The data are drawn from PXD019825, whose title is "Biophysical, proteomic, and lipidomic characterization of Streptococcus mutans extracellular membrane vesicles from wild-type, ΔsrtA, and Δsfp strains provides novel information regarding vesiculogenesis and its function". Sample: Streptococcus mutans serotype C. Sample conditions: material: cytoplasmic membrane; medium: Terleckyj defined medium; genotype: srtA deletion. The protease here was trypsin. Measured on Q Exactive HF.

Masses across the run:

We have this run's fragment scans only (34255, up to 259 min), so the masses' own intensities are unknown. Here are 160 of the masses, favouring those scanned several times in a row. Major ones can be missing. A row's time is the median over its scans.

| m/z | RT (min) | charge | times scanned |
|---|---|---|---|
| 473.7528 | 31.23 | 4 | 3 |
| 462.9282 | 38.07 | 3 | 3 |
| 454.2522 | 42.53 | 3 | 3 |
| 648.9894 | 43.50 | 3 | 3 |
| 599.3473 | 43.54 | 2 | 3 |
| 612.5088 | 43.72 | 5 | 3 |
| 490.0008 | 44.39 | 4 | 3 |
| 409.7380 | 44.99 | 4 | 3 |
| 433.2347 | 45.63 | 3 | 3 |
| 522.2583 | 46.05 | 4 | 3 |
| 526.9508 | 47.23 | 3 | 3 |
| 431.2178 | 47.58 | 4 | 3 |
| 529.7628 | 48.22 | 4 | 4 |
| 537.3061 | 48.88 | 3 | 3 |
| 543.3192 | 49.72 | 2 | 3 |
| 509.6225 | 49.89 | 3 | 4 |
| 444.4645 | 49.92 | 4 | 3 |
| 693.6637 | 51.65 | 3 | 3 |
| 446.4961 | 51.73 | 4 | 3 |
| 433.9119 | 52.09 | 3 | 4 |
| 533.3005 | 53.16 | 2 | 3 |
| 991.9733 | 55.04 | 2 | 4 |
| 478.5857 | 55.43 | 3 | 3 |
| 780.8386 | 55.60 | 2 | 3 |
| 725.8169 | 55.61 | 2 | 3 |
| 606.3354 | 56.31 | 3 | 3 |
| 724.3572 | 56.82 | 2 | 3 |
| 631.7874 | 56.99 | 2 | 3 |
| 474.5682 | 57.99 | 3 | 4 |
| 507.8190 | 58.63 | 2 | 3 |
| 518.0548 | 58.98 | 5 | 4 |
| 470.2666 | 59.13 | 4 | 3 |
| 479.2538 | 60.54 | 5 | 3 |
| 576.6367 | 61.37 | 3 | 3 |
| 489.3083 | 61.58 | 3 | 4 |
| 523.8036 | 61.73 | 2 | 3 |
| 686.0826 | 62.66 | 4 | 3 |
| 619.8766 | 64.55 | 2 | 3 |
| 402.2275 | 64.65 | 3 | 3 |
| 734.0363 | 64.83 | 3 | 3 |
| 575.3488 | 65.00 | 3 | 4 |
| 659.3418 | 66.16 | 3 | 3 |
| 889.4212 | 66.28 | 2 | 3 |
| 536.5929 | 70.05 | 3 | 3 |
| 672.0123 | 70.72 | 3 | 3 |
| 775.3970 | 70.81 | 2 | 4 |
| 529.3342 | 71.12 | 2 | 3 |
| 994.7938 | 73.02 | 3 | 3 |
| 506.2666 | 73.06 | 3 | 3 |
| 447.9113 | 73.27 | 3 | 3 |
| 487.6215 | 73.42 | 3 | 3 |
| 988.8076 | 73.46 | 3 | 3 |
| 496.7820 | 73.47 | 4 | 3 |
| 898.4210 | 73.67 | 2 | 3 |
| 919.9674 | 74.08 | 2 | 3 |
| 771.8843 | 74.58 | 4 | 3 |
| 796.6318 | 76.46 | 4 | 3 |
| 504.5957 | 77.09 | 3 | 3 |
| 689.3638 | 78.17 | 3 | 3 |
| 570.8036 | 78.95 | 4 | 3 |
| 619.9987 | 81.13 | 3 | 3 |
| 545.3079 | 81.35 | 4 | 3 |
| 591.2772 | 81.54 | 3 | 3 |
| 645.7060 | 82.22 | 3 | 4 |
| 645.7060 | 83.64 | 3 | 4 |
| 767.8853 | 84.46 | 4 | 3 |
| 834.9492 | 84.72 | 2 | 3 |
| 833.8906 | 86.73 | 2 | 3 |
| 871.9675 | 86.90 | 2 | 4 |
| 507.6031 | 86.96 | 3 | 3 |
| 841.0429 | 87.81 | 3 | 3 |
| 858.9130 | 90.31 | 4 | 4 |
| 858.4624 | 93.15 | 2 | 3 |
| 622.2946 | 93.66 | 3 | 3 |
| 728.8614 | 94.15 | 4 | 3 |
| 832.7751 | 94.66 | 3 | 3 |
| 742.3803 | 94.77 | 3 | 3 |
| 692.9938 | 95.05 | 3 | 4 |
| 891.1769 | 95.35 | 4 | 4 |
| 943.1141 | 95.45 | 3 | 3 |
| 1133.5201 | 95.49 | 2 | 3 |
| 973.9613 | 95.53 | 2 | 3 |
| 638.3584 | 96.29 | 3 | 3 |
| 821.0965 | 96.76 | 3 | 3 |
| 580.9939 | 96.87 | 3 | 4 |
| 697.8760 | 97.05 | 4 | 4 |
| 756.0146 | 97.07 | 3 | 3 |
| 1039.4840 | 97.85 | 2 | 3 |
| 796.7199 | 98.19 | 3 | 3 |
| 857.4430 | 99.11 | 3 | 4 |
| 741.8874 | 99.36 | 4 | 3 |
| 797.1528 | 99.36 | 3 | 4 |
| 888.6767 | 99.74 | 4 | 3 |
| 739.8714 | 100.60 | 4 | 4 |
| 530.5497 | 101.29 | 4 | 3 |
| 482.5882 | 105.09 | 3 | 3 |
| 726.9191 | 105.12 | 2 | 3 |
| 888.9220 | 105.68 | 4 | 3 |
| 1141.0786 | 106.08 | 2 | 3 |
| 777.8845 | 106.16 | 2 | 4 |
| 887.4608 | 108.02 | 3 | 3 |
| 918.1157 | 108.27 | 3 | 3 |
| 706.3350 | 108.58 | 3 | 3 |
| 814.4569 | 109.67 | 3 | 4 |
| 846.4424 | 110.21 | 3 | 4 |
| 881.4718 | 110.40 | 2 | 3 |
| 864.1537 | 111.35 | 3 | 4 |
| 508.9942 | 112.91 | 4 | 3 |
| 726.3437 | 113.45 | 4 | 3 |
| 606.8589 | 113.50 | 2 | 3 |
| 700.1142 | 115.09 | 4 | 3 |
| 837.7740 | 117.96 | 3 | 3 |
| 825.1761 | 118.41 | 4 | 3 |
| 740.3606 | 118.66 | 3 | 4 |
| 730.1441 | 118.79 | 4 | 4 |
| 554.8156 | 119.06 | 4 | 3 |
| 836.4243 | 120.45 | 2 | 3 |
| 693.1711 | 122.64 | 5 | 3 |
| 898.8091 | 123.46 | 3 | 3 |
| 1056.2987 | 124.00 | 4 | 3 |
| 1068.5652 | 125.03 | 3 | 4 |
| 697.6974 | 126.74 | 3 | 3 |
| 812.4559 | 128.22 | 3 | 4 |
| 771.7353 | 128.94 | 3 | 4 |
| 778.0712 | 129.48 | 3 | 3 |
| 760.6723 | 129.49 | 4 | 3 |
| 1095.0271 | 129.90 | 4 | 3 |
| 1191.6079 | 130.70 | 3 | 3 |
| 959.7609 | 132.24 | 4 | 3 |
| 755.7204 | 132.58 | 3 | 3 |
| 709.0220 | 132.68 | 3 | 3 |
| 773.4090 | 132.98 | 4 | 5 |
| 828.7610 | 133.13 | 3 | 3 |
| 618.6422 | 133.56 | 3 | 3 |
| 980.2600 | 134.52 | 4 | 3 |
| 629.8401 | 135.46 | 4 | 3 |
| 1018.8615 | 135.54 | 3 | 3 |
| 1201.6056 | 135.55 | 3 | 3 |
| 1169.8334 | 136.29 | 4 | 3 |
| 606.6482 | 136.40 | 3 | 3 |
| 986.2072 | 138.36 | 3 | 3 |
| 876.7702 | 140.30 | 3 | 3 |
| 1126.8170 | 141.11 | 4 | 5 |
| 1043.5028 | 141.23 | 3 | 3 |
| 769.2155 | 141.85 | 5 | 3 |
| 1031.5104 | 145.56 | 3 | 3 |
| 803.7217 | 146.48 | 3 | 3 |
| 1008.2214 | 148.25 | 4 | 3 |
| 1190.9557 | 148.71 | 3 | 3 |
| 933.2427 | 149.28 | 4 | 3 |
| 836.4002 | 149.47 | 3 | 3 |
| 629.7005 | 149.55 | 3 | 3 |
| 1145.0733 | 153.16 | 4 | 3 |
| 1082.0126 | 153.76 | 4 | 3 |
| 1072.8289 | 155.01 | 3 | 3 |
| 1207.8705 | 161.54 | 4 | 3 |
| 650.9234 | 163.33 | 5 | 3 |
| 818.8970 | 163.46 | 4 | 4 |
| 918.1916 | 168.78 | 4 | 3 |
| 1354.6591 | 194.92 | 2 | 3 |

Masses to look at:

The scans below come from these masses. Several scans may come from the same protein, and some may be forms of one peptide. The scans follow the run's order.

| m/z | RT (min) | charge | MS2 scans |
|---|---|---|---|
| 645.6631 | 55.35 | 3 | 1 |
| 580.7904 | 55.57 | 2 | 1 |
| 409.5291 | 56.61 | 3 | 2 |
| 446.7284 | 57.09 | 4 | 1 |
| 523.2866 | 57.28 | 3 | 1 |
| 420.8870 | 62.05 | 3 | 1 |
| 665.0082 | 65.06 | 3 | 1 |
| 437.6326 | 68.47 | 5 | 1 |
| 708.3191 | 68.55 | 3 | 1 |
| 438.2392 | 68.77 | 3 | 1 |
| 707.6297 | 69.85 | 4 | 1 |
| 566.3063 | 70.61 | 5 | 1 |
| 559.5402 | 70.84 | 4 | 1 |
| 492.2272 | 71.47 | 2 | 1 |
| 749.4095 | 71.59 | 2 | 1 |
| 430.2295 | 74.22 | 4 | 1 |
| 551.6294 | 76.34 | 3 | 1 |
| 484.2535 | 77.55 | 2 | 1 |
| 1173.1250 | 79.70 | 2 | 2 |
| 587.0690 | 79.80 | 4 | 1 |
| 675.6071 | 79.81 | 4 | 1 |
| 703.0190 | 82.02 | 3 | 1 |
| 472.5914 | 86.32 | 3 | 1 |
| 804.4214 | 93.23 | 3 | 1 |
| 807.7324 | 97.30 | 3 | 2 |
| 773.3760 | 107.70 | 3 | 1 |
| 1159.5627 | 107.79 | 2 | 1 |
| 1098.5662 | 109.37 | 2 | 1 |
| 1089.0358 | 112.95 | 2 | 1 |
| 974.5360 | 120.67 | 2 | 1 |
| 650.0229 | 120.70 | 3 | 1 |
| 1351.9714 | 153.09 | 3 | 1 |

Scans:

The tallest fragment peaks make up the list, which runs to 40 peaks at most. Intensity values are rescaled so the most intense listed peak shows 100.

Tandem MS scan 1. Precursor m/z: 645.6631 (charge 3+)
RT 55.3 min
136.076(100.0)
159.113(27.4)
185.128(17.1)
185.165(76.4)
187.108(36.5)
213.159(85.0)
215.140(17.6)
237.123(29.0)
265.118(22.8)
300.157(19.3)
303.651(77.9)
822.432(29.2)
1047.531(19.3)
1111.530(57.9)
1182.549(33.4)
Annotation: 822.43: y7+, 1111.53: y10+, 1182.55: y11+, 213.16: b2+, 1047.53: y10-CH4SO+, 185.17: a2+, 159.11: internal VS-CO, 187.11: internal VS, 215.14: internal IT, 237.12: internal TY-CO, 265.12: internal TY, 136.08: imm Y
Proposed peptides: {"VLITYYASSDDVVSM[+15.9949]KK": 0.90}
Source protein: HlyD family efflux transporter periplasmic adaptor subunit (IGS65_006445, A0AAX1K0S8)

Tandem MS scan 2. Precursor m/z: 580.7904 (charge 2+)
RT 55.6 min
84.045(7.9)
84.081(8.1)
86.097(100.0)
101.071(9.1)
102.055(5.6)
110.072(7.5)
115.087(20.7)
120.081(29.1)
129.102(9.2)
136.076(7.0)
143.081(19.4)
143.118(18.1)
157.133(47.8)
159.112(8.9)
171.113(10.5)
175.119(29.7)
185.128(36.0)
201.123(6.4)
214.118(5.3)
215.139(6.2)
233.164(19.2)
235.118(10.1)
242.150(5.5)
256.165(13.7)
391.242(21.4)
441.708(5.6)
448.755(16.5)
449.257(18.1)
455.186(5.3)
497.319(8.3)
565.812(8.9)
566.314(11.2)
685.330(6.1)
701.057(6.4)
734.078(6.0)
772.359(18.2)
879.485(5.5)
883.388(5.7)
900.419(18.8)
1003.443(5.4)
Annotation: 175.12: y1+, 685.33: y5+, 772.36: y6+, 900.42: y7+, 883.39: y7-NH3+, 441.71: y7-H2O++, 233.16: a2+, 84.05: imm E-H2O, 86.10: imm L/I, 101.07: imm Q, 102.06: imm E, 120.08: imm F, 136.08: imm Y
Proposed peptides: {"FLQSAEFYR": 0.99}
Source protein: HlyD family efflux transporter periplasmic adaptor subunit (IGS65_006445, A0AAX1K0S8)

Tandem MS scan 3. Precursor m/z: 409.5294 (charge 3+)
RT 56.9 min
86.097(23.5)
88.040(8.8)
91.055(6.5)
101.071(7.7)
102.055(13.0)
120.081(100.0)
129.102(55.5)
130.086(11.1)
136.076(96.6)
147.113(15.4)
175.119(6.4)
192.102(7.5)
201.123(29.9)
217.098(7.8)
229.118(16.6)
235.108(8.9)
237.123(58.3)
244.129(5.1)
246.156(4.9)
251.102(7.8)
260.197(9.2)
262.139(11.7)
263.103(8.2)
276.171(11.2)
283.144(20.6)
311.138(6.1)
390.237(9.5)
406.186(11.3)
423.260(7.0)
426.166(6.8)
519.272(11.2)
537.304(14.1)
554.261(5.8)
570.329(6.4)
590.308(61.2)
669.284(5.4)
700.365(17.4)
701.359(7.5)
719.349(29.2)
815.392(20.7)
Annotation: 147.11: y1+, 262.14: y2+, 390.24: y3+, 537.30: y4+, 700.37: y5+, 815.39: y6+, 129.10: y1-H2O+, 130.09: y1-NH3+, 244.13: y2-H2O+, 554.26: y8-H2O++, 237.12: a2+, 235.11: internal FD-CO, 263.10: internal FD, 276.17: internal FK, 283.14: internal YF-CO, 311.14: internal YF, 426.17: internal YFD, 88.04: imm D, 120.08: imm F, 136.08: imm Y
Proposed peptides: {"TYFDYFKDK": 0.99}
Source protein: HlyD family efflux transporter periplasmic adaptor subunit (IGS65_006445, A0AAX1K0S8)

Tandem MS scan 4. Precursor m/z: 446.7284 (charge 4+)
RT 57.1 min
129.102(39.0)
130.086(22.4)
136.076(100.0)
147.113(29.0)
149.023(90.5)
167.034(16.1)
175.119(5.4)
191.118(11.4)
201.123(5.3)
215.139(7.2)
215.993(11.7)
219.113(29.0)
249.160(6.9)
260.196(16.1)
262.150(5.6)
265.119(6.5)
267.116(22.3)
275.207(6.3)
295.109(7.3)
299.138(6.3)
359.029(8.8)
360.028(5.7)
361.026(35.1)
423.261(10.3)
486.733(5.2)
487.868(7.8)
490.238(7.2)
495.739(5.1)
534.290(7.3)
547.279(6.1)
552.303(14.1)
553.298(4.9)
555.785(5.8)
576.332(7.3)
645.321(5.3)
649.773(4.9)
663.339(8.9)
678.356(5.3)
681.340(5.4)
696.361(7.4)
Annotation: 147.11: y1+, 260.20: y2+, 423.26: y3+, 552.30: y4+, 681.34: y5+, 295.11: b2+, 495.74: b8++, 129.10: y1-H2O+, 130.09: y1-NH3+, 534.29: y4-H2O+, 663.34: y5-H2O+, 486.73: b8-H2O++, 267.12: a2+, 215.14: internal LT, 136.08: imm Y
Proposed peptides: {"YMTKHDLTLEEYLK": 0.99}
Source protein: D-alanyl-D-alanine carboxypeptidase family protein (IGS65_008015, A0A0A8K896)

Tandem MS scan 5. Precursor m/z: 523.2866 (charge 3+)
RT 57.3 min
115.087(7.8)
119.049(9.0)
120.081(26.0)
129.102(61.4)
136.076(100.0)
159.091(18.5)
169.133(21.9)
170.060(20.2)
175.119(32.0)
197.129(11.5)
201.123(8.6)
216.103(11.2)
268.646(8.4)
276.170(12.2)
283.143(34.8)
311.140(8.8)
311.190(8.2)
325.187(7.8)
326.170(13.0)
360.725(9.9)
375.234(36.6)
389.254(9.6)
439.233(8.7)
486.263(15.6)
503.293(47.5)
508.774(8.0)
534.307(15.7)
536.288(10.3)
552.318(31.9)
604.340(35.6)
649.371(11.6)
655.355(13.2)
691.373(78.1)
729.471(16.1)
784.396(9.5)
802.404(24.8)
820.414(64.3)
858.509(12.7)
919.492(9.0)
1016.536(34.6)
Annotation: 175.12: y1+, 375.23: y3+, 503.29: y4+, 604.34: y5+, 691.37: y6+, 820.41: y7+, 919.49: y8+, 1016.54: y9+, 508.77: y9++, 311.14: b2+, 439.23: b3+, 552.32: b4+, 649.37: b5+, 325.19: b5++, 486.26: y4-NH3+, 802.40: y7-H2O+, 534.31: b4-H2O+, 283.14: a2+, 169.13: internal PV-CO, 197.13: internal PV, 201.12: internal SL, 276.17: internal FK, 326.17: internal PVE, 389.25: internal FKL, 120.08: imm F, 136.08: imm Y
Proposed peptides: {"YFKLPVESTQSLR": 0.99}
Source protein: ABC transporter ATP-binding protein (rgpDc, O82876)

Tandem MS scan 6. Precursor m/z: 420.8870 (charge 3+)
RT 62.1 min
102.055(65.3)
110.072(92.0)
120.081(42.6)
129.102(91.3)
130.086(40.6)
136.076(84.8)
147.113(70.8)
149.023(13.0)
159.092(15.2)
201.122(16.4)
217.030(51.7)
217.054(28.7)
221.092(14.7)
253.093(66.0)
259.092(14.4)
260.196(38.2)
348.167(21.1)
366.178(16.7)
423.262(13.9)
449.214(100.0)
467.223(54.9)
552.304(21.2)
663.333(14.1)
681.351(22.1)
Relative to scan 4, the neutral mass is about 523.25 Da lighter. The peaks in common include scan 4's y1+, y2+, y3+, y4+ and y5+.
Annotation: 147.11: y1+, 260.20: y2+, 423.26: y3+, 552.30: y4+, 681.35: y5+, 253.09: b2+, 366.18: b3+, 467.22: b4+, 129.10: y1-H2O+, 130.09: y1-NH3+, 663.33: y5-H2O+, 348.17: b3-H2O+, 449.21: b4-H2O+, 259.09: internal EE, 102.06: imm E, 110.07: imm H, 136.08: imm Y
Proposed peptides: {"HDLTLEEYLK": 0.99}
Source protein: D-alanyl-D-alanine carboxypeptidase family protein (IGS65_008015, A0A0A8K896)

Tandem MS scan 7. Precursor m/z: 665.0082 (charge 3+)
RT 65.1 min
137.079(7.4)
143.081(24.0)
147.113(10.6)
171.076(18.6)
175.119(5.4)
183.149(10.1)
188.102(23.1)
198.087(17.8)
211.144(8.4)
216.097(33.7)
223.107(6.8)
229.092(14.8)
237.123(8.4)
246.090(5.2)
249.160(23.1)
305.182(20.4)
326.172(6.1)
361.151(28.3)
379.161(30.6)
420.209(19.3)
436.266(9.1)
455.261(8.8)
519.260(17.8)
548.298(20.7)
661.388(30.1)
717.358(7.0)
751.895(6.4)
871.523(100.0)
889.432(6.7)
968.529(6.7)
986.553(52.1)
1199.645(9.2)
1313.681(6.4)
Annotation: 147.11: y1+, 305.18: y3+, 420.21: y4+, 548.30: y5+, 661.39: y6+, 871.52: y8+, 436.27: y8++, 986.55: y9+, 216.10: b2+, 379.16: b3+, 968.53: y9-H2O+, 198.09: b2-H2O+, 361.15: b3-H2O+, 188.10: a2+, 183.15: internal PI-CO, 211.14: internal PI, 229.09: internal NN, 246.09: internal MN, 326.17: internal DPI
Proposed peptides: {"NTYIGMNNVDPILKDSAK": 0.99}
Source protein: ABC transporter permease (IGS65_007390, A0AAX1K1R0)

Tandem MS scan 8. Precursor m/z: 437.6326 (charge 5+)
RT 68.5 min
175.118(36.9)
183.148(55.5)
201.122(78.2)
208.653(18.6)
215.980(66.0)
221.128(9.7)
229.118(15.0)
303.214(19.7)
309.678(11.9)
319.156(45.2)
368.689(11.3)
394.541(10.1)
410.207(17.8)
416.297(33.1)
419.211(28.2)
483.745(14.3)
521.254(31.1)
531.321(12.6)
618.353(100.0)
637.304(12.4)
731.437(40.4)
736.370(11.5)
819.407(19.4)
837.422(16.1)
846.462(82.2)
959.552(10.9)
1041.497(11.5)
Annotation: 175.12: y1+, 303.21: y2+, 618.35: y5+, 309.68: y5++
Proposed peptides: {"TILEHYFYLSDLAVTDKR": 0.45, "something unlisted": 0.55}
Source protein: SnoaL-like domain-containing protein (SMU_1237c, Q8DTT6), if the peptide is right

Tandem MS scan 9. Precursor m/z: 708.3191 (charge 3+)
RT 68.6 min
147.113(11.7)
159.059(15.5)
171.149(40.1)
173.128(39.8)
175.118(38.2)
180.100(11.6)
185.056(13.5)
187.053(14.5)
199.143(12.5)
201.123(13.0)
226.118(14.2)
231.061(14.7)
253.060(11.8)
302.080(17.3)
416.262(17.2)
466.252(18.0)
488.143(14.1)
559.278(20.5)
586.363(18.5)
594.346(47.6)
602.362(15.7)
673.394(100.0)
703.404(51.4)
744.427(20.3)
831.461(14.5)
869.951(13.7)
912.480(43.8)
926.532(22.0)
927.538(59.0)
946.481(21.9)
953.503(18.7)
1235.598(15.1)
Annotation: 175.12: y1+, 416.26: y3+, 586.36: y5+, 673.39: y6+, 744.43: y7+, 831.46: y8+, 946.48: y9+, 1235.60: y12+, 231.06: b2+
Proposed peptides: {"DDLEGDDKSAMDSASGLIQR": 0.90}
Source protein: ABC transporter ATP-binding protein (rgpDc, O82876)

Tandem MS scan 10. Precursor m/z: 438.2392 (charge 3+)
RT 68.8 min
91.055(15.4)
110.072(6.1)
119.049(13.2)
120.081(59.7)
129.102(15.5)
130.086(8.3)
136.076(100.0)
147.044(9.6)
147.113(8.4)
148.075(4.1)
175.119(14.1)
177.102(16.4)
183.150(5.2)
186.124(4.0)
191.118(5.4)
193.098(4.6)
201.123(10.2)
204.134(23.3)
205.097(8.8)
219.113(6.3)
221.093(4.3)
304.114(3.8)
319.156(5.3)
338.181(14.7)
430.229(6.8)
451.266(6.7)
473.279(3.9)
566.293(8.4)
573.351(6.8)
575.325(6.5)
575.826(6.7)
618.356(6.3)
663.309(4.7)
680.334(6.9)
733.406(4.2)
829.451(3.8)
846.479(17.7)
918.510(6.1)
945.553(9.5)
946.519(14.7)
Annotation: 147.11: y1+, 204.13: y2+, 430.23: y4+, 733.41: y6+, 846.48: y7+, 945.55: y8+, 473.28: y8++, 575.33: y10++, 221.09: b2+, 129.10: y1-H2O+, 130.09: y1-NH3+, 186.12: y2-H2O+, 829.45: y7-NH3+, 193.10: a2+, 177.10: internal GF-CO, 205.10: internal GF, 120.08: imm F, 136.08: imm Y, 575.83: y10++ M+1
Proposed peptides: {"YGFVLRFPEGK": 0.99}
Source protein: D-alanyl-D-alanine carboxypeptidase family protein (IGS65_008015, A0A0A8K896)

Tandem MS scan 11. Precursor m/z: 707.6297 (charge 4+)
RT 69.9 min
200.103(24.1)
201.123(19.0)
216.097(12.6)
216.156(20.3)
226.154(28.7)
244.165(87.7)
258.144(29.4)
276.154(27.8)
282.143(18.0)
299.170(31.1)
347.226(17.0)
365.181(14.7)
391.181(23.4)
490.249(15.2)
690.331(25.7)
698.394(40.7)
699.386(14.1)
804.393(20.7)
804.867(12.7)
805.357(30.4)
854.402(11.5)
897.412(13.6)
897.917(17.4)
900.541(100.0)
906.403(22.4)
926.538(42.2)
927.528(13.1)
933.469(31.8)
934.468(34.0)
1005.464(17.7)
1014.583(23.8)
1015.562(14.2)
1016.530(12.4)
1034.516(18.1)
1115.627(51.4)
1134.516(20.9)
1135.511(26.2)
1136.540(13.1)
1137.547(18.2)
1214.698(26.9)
Annotation: 244.17: y2+, 1034.52: b10+, 699.39: b13++, 226.15: y2-H2O+
Proposed peptides: {"KVSIFASEDGIIHTNPKYDGANIIPK": 0.60, "something unlisted": 0.40}
Source protein: HlyD family efflux transporter periplasmic adaptor subunit (IGS65_006445, A0AAX1K0S8), if the peptide is right
Likely interfering peptide: LGDYKNLEVSVEESKEVTDAEVDEK (4+, m/z 707.10): 276.15: y2+, 391.18: y3+, 490.25: y4+, 690.33: y6+, 805.36: y7+, 906.40: y8+, 933.47: b8+, 1134.52: y10+

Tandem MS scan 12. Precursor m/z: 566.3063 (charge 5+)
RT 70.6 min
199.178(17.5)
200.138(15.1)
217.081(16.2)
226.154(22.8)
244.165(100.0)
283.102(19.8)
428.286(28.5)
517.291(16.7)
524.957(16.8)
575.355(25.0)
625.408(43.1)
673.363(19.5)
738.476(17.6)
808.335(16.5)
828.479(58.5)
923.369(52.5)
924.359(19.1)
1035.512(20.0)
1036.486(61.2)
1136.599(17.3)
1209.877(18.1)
Annotation: 244.17: y2+, 428.29: b4+, 575.36: b5+, 226.15: y2-H2O+
Proposed peptides: {"KVSIFASEDGIIHTNPKYDGANIIPK": 0.60, "something unlisted": 0.40}
Source protein: HlyD family efflux transporter periplasmic adaptor subunit (IGS65_006445, A0AAX1K0S8), if the peptide is right

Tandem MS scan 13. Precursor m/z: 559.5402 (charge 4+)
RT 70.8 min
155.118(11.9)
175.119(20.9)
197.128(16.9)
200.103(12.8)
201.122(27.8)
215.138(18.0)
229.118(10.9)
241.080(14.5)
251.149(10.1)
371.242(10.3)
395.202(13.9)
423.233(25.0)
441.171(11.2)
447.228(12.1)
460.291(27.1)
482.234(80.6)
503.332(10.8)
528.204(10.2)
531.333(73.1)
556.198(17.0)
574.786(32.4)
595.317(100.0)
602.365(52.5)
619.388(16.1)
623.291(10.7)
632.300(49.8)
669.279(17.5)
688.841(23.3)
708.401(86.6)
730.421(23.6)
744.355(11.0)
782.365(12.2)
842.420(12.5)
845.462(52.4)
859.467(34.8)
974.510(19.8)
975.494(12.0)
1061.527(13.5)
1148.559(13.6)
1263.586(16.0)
Annotation: 175.12: y1+, 395.20: y3+, 482.23: y4+, 595.32: y5+, 708.40: y6+, 845.46: y7+, 423.23: y7++, 974.51: y8+, 1061.53: y9+, 1148.56: y10+, 574.79: y10++, 1263.59: y11+, 632.30: y11++, 688.84: y12++, 460.29: b4+, 531.33: b5+, 602.37: b6+, 730.42: b7+, 859.47: b8+, 623.29: y11-H2O++, 744.36: y13-H2O++, 371.24: b3-H2O+, 503.33: a5+, 200.10: internal AQ, 201.12: internal IS, 229.12: internal ID, 251.15: internal HL, 441.17: internal SSEH
Proposed peptides: {"KFLAAAQEIDSSEHLISGYR": 0.99}
Source protein: D-alanyl-D-alanine carboxypeptidase family protein (IGS65_008015, A0A0A8K896)

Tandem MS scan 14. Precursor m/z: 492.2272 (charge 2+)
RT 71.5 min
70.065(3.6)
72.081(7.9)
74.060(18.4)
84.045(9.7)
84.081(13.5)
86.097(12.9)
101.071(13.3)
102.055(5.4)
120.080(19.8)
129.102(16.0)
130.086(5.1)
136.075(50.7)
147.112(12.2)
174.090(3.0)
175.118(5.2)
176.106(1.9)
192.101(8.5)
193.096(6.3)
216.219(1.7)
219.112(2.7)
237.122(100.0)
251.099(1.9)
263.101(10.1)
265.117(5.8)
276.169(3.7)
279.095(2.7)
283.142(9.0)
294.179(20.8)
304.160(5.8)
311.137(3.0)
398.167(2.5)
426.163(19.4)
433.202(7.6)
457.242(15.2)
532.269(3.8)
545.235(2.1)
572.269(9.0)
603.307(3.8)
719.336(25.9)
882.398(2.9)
Against scan 3, the neutral mass is about 243.13 Da lighter. Shared peaks include that scan's y1+. Shifted by that mass: scan 3's y4+ to 294.18 (y2+ here), y5+ to 457.24 (y3+ here), y6+ to 572.27 (y4+ here).
Annotation: 147.11: y1+, 294.18: y2+, 457.24: y3+, 572.27: y4+, 719.34: y5+, 882.40: y6+, 265.12: b2+, 129.10: y1-H2O+, 130.09: y1-NH3+, 276.17: y2-H2O+, 74.06: a1+, 237.12: a2+, 251.10: internal DY-CO, 263.10: internal FD, 279.10: internal DY, 283.14: internal YF-CO, 311.14: internal YF, 426.16: internal YFD, 84.08: imm K-NH3, 120.08: imm F, 136.08: imm Y
Proposed peptides: {"TYFDYFK": 0.99}
Source protein: HlyD family efflux transporter periplasmic adaptor subunit (IGS65_006445, A0AAX1K0S8)

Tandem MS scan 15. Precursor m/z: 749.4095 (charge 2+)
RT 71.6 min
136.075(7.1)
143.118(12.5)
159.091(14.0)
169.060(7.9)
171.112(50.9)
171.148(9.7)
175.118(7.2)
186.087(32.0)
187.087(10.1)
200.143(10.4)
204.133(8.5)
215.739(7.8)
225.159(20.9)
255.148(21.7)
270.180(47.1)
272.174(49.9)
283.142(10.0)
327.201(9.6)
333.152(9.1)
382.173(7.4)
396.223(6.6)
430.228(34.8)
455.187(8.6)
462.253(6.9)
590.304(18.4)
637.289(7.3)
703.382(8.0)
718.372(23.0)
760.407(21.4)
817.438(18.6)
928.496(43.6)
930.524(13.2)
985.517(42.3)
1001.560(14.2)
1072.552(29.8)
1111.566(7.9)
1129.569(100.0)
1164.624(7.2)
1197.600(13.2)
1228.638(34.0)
Annotation: 175.12: y1+, 590.30: y5+, 703.38: y6+, 760.41: y7+, 928.50: y9+, 985.52: y10+, 1072.55: y11+, 1129.57: y12+, 1228.64: y13+, 171.11: b2+, 270.18: b3+, 1111.57: y12-H2O+, 143.12: a2+, 327.20: internal AVVG, 159.09: imm W
Proposed peptides: {"VAVVGSGPAGLSAAWR": 0.99}
Source protein: NADPH-dependent glutamate synthase (Small subunit) (gltB, Q8CWY8)
Likely interfering peptide: GQFYAIVGAQSLDK (2+, m/z 748.89): 186.09: b2+, 333.15: b3+, 462.25: y4+, 718.37: y7+, 817.44: y8+, 930.52: y9+, 1001.56: y10+, 1164.62: y11+

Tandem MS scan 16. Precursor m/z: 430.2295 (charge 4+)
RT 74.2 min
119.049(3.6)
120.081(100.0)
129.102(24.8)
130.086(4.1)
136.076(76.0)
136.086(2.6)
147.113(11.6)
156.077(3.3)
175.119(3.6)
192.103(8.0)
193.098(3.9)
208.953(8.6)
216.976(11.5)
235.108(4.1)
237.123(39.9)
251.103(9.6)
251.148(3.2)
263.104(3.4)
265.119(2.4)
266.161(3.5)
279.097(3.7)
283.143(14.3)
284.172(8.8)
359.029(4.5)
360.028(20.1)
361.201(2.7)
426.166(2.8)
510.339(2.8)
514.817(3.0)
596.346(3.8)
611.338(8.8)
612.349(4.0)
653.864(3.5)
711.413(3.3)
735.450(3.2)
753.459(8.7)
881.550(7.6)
Relative to scan 3, this peptide measures about 491.32 Da heavier. Recurring here: that scan's y1+. Shifted by that mass: scan 3's y2+ to 753.46 (y6+ here), y3+ to 881.55 (y7+ here).
Annotation: 147.11: y1+, 284.17: y2+, 510.34: y4+, 753.46: y6+, 881.55: y7+, 514.82: y8++, 596.35: y9++, 653.86: y10++, 265.12: b2+, 129.10: y1-H2O+, 130.09: y1-NH3+, 266.16: y2-H2O+, 735.45: y6-H2O+, 237.12: a2+, 235.11: internal FD-CO, 251.10: internal DY-CO, 251.15: internal LH, 263.10: internal FD, 279.10: internal DY, 426.17: internal YFD, 120.08: imm F, 136.08: imm Y
Proposed peptides: {"TYFDYFKDKLLHK": 0.99}
Source protein: HlyD family efflux transporter periplasmic adaptor subunit (IGS65_006445, A0AAX1K0S8)

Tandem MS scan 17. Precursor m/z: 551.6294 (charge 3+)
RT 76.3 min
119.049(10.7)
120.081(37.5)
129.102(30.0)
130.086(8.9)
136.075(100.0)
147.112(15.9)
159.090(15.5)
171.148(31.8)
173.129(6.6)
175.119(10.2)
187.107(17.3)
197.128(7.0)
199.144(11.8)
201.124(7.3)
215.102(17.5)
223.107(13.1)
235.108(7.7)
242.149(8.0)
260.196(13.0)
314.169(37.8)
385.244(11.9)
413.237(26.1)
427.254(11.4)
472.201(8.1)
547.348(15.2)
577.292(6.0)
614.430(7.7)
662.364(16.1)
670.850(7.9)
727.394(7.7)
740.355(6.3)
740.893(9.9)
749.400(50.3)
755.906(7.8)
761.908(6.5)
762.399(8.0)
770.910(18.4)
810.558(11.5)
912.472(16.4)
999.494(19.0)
Annotation: 147.11: y1+, 260.20: y2+, 547.35: y5+, 662.36: y6+, 749.40: y7+, 999.49: y9+, 199.14: b2+, 314.17: b3+, 413.24: b4+, 129.10: y1-H2O+, 130.09: y1-NH3+, 171.15: a2+, 385.24: a4+, 173.13: internal SI-CO, 187.11: internal VD-CO, 201.12: internal SI, 215.10: internal VD, 242.15: internal IQ, 427.25: internal VDVI, 136.08: imm Y
Proposed peptides: {"VVDVIQSYSDSSIIK": 0.99}
Source protein: HlyD family efflux transporter periplasmic adaptor subunit (IGS65_006445, A0AAX1K0S8)

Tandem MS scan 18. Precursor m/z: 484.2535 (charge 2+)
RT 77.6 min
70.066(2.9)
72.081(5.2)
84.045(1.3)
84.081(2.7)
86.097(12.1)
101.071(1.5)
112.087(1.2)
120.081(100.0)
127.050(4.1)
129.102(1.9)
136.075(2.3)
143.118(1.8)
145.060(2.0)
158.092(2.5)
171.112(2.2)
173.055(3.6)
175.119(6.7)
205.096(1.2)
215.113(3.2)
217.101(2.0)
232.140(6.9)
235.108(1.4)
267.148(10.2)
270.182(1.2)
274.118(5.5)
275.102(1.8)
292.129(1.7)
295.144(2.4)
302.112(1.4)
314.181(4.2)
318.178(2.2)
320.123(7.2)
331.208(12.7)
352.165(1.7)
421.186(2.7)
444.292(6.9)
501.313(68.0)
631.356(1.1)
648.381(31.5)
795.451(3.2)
Annotation: 175.12: y1+, 232.14: y2+, 331.21: y3+, 444.29: y4+, 501.31: y5+, 648.38: y6+, 795.45: y7+, 173.06: b2+, 320.12: b3+, 158.09: y1-NH3+, 215.11: y2-NH3+, 314.18: y3-NH3+, 631.36: y6-NH3+, 302.11: b3-H2O+, 145.06: a2+, 292.13: a3+, 143.12: internal GI-CO, 171.11: internal GI, 205.10: internal FG, 267.15: internal FF-CO, 270.18: internal GIV, 295.14: internal FF, 318.18: internal FGI, 352.17: internal FFG, 72.08: imm V, 86.10: imm L/I, 112.09: imm R-NH3, 120.08: imm F
Proposed peptides: {"GDFFGIVGR": 0.99}
Source protein: ABC transporter ATP-binding protein (rgpDc, O82876)

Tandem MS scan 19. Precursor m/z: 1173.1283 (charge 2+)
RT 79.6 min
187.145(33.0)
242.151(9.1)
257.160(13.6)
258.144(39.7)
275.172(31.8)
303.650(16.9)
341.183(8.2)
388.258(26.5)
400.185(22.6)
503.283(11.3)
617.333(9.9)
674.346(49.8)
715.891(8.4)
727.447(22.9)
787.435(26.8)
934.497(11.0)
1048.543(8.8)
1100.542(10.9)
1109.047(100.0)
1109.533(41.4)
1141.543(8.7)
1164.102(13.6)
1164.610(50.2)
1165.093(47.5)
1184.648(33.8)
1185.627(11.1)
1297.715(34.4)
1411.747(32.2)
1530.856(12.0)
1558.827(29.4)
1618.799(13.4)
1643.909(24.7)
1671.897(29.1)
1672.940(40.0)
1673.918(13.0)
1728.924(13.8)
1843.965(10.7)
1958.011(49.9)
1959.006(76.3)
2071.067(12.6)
Annotation: 275.17: y2+, 388.26: y3+, 503.28: y4+, 617.33: y5+, 674.35: y6+, 787.44: y7+, 934.50: y8+, 1048.54: y9+, 1618.80: y15+, 727.45: b7+, 1184.65: b12+, 1297.72: b13+, 1411.75: b14+, 1558.83: b15+, 1671.90: b16+, 1728.92: b17+, 1958.01: b19+, 2071.07: b20+, 257.16: y2-H2O+, 258.14: y2-NH3+, 341.18: b4-H2O+, 187.15: a2+, 1643.91: a16+, 1164.10: p-H2O++, 1164.61: p-NH3++, 242.15: internal IQ, 400.19: internal LGND, 1959.01: b19+ M+1
Proposed peptides: {"TISGLVRPSSGEINFLGNDIQK": 0.90}
Source protein: Branched chain amino acid ABC transporter, ATP-binding protein (livF, Q8DSU4)

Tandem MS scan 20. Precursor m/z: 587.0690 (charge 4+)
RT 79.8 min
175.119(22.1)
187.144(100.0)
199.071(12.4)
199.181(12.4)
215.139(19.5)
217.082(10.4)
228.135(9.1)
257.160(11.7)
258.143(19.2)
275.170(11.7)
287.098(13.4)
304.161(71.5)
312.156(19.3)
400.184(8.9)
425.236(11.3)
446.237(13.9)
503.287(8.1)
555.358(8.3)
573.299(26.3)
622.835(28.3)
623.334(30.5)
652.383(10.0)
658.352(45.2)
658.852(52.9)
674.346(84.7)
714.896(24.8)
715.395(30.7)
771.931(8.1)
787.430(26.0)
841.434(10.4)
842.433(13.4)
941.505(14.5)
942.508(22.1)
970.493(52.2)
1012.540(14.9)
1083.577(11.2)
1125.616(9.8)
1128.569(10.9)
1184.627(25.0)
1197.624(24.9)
Same neutral mass as scan 19, at another charge and at about the same time. Shared peaks include that scan's b12+, y2+, y4+, y6+ and y7+.
Annotation: 275.17: y2+, 503.29: y4+, 674.35: y6+, 787.43: y7+, 215.14: b2+, 1184.63: b12+, 257.16: y2-H2O+, 258.14: y2-NH3+, 970.49: b19-H2O++, 187.14: a2+, 287.10: internal GND, 400.18: internal LGND
Proposed peptides: {"TISGLVRPSSGEINFLGNDIQK": 0.90}
Source protein: Branched chain amino acid ABC transporter, ATP-binding protein (livF, Q8DSU4)

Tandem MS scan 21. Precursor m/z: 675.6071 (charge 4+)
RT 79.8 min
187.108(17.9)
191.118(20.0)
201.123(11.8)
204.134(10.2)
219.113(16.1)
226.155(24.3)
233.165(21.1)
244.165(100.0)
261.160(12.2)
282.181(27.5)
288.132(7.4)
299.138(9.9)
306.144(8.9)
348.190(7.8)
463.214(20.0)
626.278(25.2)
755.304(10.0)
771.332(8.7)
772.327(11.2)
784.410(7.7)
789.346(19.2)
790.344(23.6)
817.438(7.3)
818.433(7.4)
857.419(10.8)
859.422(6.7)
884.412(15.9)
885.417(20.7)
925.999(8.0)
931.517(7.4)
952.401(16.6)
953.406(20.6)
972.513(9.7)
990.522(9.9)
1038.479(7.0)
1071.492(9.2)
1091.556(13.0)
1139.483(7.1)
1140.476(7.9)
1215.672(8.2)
Annotation: 244.17: y2+, 990.52: y9+, 1215.67: y11+, 784.41: y14++, 926.00: y17++, 1091.56: y20++, 187.11: b2+, 226.16: y2-H2O+, 972.51: y9-H2O+, 282.18: b3-H2O+, 288.13: internal FAS-H2O, 306.14: internal FAS, 348.19: internal SIF
Proposed peptides: {"VSIFASEDGIIHTNPKYDGANIIPK": 0.90}
Source protein: HlyD family efflux transporter periplasmic adaptor subunit (IGS65_006445, A0AAX1K0S8)
Likely interfering peptide: KYDYSNIWYYYGSDGK (3+, m/z 674.64): 204.13: y2+, 463.21: y5+, 626.28: y6+, 771.33: b6+, 884.41: b7+, 952.40: y8+

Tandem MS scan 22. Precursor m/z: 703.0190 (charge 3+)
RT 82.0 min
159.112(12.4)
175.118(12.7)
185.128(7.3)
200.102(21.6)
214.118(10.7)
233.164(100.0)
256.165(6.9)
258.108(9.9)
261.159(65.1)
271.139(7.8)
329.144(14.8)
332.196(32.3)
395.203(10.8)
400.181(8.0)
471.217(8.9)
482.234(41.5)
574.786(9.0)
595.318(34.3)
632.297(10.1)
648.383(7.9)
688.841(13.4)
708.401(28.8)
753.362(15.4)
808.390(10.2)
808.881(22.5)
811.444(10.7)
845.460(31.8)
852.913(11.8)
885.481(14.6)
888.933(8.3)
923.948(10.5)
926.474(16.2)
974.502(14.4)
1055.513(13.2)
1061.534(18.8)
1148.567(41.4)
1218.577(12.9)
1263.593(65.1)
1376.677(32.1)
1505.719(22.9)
Against scan 13, this peptide measures about 128.10 Da lighter. Recurring here: scan 13's y7+, y8+, y9+, y10+, y10++, y11+, y11++ and y12++. Moved by the same mass: that scan's b4+ to 332.20 (b3+ here).
Annotation: 175.12: y1+, 395.20: y3+, 482.23: y4+, 595.32: y5+, 708.40: y6+, 845.46: y7+, 974.50: y8+, 1061.53: y9+, 1148.57: y10+, 574.79: y10++, 1263.59: y11+, 632.30: y11++, 1376.68: y12+, 688.84: y12++, 1505.72: y13+, 753.36: y13++, 852.91: y15++, 923.95: y17++, 261.16: b2+, 332.20: b3+, 808.39: y14-H2O++, 808.88: y14-NH3++, 233.16: a2+, 185.13: internal LA, 200.10: internal AQ, 214.12: internal AAA, 256.17: internal LAA, 258.11: internal QE, 271.14: internal AAQ, 329.14: internal AQE, 400.18: internal AAQE
Proposed peptides: {"FLAAAQEIDSSEHLISGYR": 0.99}
Source protein: D-alanyl-D-alanine carboxypeptidase family protein (IGS65_008015, A0A0A8K896)
Likely interfering peptide: SVYEDYFVNIR (2+, m/z 702.84): 648.38: y5+, 811.44: y6+, 926.47: y7+, 1055.51: y8+, 1218.58: y9+

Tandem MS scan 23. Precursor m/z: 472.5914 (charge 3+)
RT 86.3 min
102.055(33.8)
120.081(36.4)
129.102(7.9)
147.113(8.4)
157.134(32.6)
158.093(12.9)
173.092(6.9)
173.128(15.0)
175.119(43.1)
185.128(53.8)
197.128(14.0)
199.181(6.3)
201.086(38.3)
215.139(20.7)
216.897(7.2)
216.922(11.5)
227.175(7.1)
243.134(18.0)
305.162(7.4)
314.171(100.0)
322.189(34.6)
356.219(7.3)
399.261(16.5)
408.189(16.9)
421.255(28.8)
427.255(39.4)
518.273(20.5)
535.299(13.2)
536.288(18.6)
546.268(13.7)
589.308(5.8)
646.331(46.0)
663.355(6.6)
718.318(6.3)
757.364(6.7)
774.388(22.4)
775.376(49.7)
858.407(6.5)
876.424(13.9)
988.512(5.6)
Annotation: none
Proposed peptides: no peptide assigned

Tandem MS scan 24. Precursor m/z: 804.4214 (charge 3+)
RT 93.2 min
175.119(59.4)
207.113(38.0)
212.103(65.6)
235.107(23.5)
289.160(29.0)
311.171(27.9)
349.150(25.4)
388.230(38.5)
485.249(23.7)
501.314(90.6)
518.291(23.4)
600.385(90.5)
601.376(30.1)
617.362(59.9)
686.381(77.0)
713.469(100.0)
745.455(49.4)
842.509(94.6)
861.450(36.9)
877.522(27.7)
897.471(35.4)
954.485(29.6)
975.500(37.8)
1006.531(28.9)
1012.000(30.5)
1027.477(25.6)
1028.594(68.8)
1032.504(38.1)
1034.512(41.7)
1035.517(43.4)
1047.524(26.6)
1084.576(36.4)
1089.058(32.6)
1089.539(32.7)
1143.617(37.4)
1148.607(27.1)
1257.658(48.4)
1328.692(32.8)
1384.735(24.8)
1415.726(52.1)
Annotation: 175.12: y1+, 289.16: y2+, 388.23: y3+, 501.31: y4+, 600.39: y5+, 713.47: y6+, 842.51: y7+, 1028.59: y8+, 1143.62: y9+, 1257.66: y10+, 1328.69: y11+, 1415.73: y12+, 686.38: b7+, 897.47: b9+, 975.50: y18-NH3++, 212.10: internal PN, 311.17: internal PNV
Proposed peptides: {"SKQTAGLPNVSANDWELVLVNR": 0.90}
Source protein: D-alanyl-D-alanine carboxypeptidase family protein (IGS65_008015, A0A0A8K896)

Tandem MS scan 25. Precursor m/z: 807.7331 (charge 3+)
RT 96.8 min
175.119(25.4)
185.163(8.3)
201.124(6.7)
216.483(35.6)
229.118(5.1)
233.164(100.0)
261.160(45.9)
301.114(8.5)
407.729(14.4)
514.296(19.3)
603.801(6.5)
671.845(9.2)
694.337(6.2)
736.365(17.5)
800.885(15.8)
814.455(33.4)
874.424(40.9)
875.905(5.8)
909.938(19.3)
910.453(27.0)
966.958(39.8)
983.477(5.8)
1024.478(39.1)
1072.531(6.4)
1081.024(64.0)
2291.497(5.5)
Annotation: 175.12: y1+, 514.30: y4+, 814.46: y7+, 407.73: y7++, 671.85: y12++, 736.37: y13++, 800.89: y14++, 874.42: y15++, 909.94: y16++, 966.96: y17++, 1024.48: y18++, 1081.02: y19++, 261.16: b2+, 983.48: y9-NH3+, 233.16: a2+, 201.12: internal ID-CO, 229.12: internal ID, 301.11: internal DNA
Proposed peptides: {"FIIDNAFEEGWVADSGRPIER": 0.99}
Source protein: NADPH-dependent glutamate synthase (Small subunit) (gltB, Q8CWY8)

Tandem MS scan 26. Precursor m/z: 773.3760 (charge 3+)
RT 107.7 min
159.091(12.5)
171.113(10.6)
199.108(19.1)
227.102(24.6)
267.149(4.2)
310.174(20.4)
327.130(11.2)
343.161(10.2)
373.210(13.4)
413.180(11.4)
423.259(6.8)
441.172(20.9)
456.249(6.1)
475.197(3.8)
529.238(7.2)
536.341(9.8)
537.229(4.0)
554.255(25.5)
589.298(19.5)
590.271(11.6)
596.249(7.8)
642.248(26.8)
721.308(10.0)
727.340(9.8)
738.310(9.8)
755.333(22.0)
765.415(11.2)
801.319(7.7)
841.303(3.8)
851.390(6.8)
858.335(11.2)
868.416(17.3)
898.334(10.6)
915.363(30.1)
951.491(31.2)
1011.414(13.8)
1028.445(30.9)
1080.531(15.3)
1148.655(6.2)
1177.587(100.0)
Annotation: 310.17: y2+, 423.26: y3+, 536.34: y4+, 765.42: y6+, 951.49: y7+, 1080.53: y8+, 1177.59: y9+, 589.30: y9++, 171.11: b2+, 475.20: b5+, 801.32: b8+, 915.36: b9+, 1028.45: b10+, 898.33: b9-NH3+, 1011.41: b10-NH3+, 199.11: internal PE-CO, 227.10: internal PE, 327.13: internal PND, 343.16: internal DNL, 413.18: internal PEW, 441.17: internal PNDN, 529.24: internal WNDL, 554.26: internal PNDNL, 642.25: internal PEWND, 755.33: internal PEWNDL, 159.09: imm W
Proposed peptides: {"AVSGC[+57.0215]PNDNLIPEWNDLIYK": 0.99}
Source protein: NADPH-dependent glutamate synthase (Small subunit) (gltB, Q8CWY8)

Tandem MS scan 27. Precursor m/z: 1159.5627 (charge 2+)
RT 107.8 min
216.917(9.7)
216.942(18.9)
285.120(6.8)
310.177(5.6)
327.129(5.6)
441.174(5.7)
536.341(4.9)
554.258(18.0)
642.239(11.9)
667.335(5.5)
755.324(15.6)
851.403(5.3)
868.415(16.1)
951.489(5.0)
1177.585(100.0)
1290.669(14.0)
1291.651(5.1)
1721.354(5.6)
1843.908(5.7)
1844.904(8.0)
Same neutral mass as scan 26, in a different charge state and at about the same time. Shared peaks include that scan's y2+, y4+, y7+ and y9+.
Annotation: 310.18: y2+, 536.34: y4+, 951.49: y7+, 1177.59: y9+, 1290.67: y10+, 1843.91: y15+, 327.13: internal PND, 441.17: internal PNDN, 554.26: internal PNDNL, 667.34: internal PNDNLI, 1844.90: y15+ M+1
Proposed peptides: {"AVSGC[+57.0215]PNDNLIPEWNDLIYK": 0.90}
Source protein: NADPH-dependent glutamate synthase (Small subunit) (gltB, Q8CWY8)

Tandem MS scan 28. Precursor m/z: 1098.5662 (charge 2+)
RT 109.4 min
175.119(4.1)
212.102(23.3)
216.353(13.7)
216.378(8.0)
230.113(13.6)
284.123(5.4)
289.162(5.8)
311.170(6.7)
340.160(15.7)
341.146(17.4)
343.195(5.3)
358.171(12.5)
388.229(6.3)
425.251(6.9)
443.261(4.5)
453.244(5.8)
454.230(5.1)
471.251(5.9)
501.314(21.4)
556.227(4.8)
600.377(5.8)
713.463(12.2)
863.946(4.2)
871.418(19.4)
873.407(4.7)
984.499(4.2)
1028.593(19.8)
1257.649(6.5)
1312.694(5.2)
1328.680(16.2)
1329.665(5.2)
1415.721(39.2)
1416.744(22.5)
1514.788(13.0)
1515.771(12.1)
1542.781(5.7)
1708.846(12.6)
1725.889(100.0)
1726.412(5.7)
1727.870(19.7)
Against scan 24, this peptide measures about 215.12 Da lighter. Recurring here: scan 24's y3+, y4+, y5+, y6+, y8+, y10+, y11+ and y12+. Moved by the same mass: that scan's b7+ to 471.25 (b5+ here).
Annotation: 175.12: y1+, 289.16: y2+, 388.23: y3+, 501.31: y4+, 600.38: y5+, 713.46: y6+, 1028.59: y8+, 1257.65: y10+, 1328.68: y11+, 1415.72: y12+, 1514.79: y13+, 1725.89: y15+, 230.11: b2+, 358.17: b4+, 471.25: b5+, 1708.85: y15-NH3+, 212.10: b2-H2O+, 284.12: b3-NH3+, 340.16: b4-H2O+, 341.15: b4-NH3+, 453.24: b5-H2O+, 454.23: b5-NH3+, 443.26: a5+, 311.17: internal PNV, 343.20: internal TAGL
Proposed peptides: {"QTAGLPNVSANDWELVLVNR": 0.90}
Source protein: D-alanyl-D-alanine carboxypeptidase family protein (IGS65_008015, A0A0A8K896)

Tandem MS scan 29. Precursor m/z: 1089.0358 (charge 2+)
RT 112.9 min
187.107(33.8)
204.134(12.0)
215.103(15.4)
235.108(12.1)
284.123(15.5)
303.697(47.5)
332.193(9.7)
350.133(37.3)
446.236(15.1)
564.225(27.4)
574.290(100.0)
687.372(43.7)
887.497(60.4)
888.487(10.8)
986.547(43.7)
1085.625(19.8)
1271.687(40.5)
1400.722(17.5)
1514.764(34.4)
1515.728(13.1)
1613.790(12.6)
Annotation: 204.13: y2+, 332.19: y4+, 446.24: y5+, 574.29: y7+, 687.37: y8+, 887.50: y10+, 986.55: y11+, 1085.63: y12+, 1271.69: y14+, 1400.72: y15+, 1514.76: y16+, 215.10: b2+, 564.23: b5+, 284.12: b3-H2O+, 187.11: a2+, 235.11: internal SF, 350.13: internal SFD
Proposed peptides: {"DVSFDVNEGEVVSLIGANGAGK": 0.99}
Source protein: Branched chain amino acid ABC transporter, ATP-binding protein (livF, Q8DSU4)

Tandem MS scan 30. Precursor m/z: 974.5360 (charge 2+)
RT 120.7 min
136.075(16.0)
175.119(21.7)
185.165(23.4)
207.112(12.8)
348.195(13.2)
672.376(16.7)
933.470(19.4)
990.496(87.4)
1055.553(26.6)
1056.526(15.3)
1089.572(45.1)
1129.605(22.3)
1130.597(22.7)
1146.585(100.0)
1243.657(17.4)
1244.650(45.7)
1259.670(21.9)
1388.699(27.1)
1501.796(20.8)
Annotation: 175.12: y1+, 672.38: y6+, 933.47: y8+, 990.50: y9+, 1089.57: y10+, 1146.59: y11+, 1259.67: y12+, 1388.70: y13+, 1501.80: y14+, 185.17: a2+
Proposed peptides: {"LVSFIELGVGFNPELTGR": 0.90}
Source protein: ABC transporter ATP-binding protein (rgpDc, O82876)

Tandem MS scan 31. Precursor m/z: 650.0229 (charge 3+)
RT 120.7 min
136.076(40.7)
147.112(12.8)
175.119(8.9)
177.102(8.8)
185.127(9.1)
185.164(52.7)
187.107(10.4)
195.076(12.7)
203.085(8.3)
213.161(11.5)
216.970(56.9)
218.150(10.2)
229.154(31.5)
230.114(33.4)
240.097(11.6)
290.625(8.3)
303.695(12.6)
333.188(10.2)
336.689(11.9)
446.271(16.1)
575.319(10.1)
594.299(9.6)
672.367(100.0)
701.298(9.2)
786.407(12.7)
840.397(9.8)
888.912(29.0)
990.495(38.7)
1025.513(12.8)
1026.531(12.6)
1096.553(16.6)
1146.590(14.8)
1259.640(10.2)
The same neutral mass as scan 30, in a different charge state and at about the same time. Recurring here: scan 30's y1+, y6+, y9+ and y11+.
Annotation: 175.12: y1+, 333.19: y3+, 446.27: y4+, 575.32: y5+, 672.37: y6+, 336.69: y6++, 786.41: y7+, 990.50: y9+, 1146.59: y11+, 213.16: b2+, 185.16: a2+, 187.11: internal VS
Proposed peptides: {"LVSFIELGVGFNPELTGR": 0.99}
Source protein: ABC transporter ATP-binding protein (rgpDc, O82876)

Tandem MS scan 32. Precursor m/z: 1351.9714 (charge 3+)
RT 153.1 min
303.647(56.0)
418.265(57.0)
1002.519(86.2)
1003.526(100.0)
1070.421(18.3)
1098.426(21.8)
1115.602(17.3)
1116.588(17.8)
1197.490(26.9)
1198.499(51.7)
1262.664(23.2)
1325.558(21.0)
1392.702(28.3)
Annotation: 418.27: y4+, 1002.52: y10+, 1115.60: y11+, 1262.66: y12+, 1098.43: b10+, 1197.49: b11+, 1325.56: b12+, 1003.53: y10+ M+1
Proposed peptides: {"TGYGQEEADFVQQTDLTDYITSTVEFLGENGQVTAVK": 0.60, "something unlisted": 0.40}
Source protein: NADPH-dependent glutamate synthase (Small subunit) (gltB, Q8CWY8), if the peptide is right

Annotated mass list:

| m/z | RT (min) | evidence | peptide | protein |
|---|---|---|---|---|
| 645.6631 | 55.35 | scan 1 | VLITYYASSDDVVSM[+15.9949]KK | HlyD family efflux transporter periplasmic adaptor subunit (A0AAX1K0S8) |
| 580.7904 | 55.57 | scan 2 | FLQSAEFYR | HlyD family efflux transporter periplasmic adaptor subunit (A0AAX1K0S8) |
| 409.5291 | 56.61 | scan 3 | TYFDYFKDK | HlyD family efflux transporter periplasmic adaptor subunit (A0AAX1K0S8) |
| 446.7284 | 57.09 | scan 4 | YMTKHDLTLEEYLK | D-alanyl-D-alanine carboxypeptidase family protein (A0A0A8K896) |
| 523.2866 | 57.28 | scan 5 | YFKLPVESTQSLR | rgpDc |
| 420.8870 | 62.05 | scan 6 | HDLTLEEYLK | D-alanyl-D-alanine carboxypeptidase family protein (A0A0A8K896) |
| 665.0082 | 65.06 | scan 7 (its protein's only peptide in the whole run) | NTYIGMNNVDPILKDSAK | ABC transporter permease (A0AAX1K1R0) (rests on one peptide) |
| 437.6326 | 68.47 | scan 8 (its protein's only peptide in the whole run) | TILEHYFYLSDLAVTDKR (only a guess) | SnoaL-like domain-containing protein (Q8DTT6), if the peptide is right (rests on one peptide) |
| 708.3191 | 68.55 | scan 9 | DDLEGDDKSAMDSASGLIQR | rgpDc |
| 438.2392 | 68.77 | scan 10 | YGFVLRFPEGK | D-alanyl-D-alanine carboxypeptidase family protein (A0A0A8K896) |
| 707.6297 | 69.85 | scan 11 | KVSIFASEDGIIHTNPKYDGANIIPK (uncertain) | HlyD family efflux transporter periplasmic adaptor subunit (A0AAX1K0S8), if the peptide is right |
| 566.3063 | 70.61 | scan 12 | KVSIFASEDGIIHTNPKYDGANIIPK (uncertain) | HlyD family efflux transporter periplasmic adaptor subunit (A0AAX1K0S8), if the peptide is right |
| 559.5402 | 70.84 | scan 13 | KFLAAAQEIDSSEHLISGYR | D-alanyl-D-alanine carboxypeptidase family protein (A0A0A8K896) |
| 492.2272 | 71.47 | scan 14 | TYFDYFK | HlyD family efflux transporter periplasmic adaptor subunit (A0AAX1K0S8) |
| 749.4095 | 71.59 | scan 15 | VAVVGSGPAGLSAAWR | gltB |
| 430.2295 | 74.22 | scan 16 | TYFDYFKDKLLHK | HlyD family efflux transporter periplasmic adaptor subunit (A0AAX1K0S8) |
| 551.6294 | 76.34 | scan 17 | VVDVIQSYSDSSIIK | HlyD family efflux transporter periplasmic adaptor subunit (A0AAX1K0S8) |
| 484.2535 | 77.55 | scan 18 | GDFFGIVGR | rgpDc |
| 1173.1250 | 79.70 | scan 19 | TISGLVRPSSGEINFLGNDIQK | livF |
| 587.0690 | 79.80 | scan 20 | TISGLVRPSSGEINFLGNDIQK | livF |
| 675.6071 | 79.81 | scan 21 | VSIFASEDGIIHTNPKYDGANIIPK | HlyD family efflux transporter periplasmic adaptor subunit (A0AAX1K0S8) |
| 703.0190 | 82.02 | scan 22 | FLAAAQEIDSSEHLISGYR | D-alanyl-D-alanine carboxypeptidase family protein (A0A0A8K896) |
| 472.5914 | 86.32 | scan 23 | no label | - |
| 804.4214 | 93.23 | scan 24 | SKQTAGLPNVSANDWELVLVNR | D-alanyl-D-alanine carboxypeptidase family protein (A0A0A8K896) |
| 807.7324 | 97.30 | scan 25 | FIIDNAFEEGWVADSGRPIER | gltB |
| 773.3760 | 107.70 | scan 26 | AVSGC[+57.0215]PNDNLIPEWNDLIYK | gltB |
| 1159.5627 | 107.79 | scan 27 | AVSGC[+57.0215]PNDNLIPEWNDLIYK | gltB |
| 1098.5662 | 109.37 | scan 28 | QTAGLPNVSANDWELVLVNR | D-alanyl-D-alanine carboxypeptidase family protein (A0A0A8K896) |
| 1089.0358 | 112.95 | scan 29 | DVSFDVNEGEVVSLIGANGAGK | livF |
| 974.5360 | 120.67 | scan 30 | LVSFIELGVGFNPELTGR | rgpDc |
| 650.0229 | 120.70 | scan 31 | LVSFIELGVGFNPELTGR | rgpDc |
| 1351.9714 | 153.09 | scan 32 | TGYGQEEADFVQQTDLTDYITSTVEFLGENGQVTAVK (uncertain) | gltB, if the peptide is right |

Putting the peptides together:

- Scans 1, 2, 3, 14, 16, 17 and 21: 7 peptides of HlyD family efflux transporter periplasmic adaptor subunit (IGS65_006445, A0AAX1K0S8). These scans cover residues 5-13, 58-72, 158-182, 199-215 and 285-297 of its 300 residues. Scans 11 and 12 may belong here too.
- Scans 4, 6, 10, 13, 22, 24 and 28: 7 peptides of D-alanyl-D-alanine carboxypeptidase family protein (IGS65_008015, A0A0A8K896). These scans cover residues 53-74, 103-122, 198-208 and 231-244 of its 249 residues.
- Scans 5, 9, 18, 30 and 31: 4 peptides of ABC transporter ATP-binding protein (rgpDc, O82876). These scans cover residues 16-28, 57-65, 94-111 and 379-398 of its 405 residues.
- Scans 15, 25, 26 and 27: 3 peptides of NADPH-dependent glutamate synthase (Small subunit) (gltB, Q8CWY8). These scans cover residues 65-84, 133-153 and 158-173 of its 478 residues. Scan 32 may belong here too.
- Scans 19, 20 and 29: 2 peptides of Branched chain amino acid ABC transporter, ATP-binding protein (livF, Q8DSU4). These scans cover residues 21-42 and 48-69 of its 236 residues.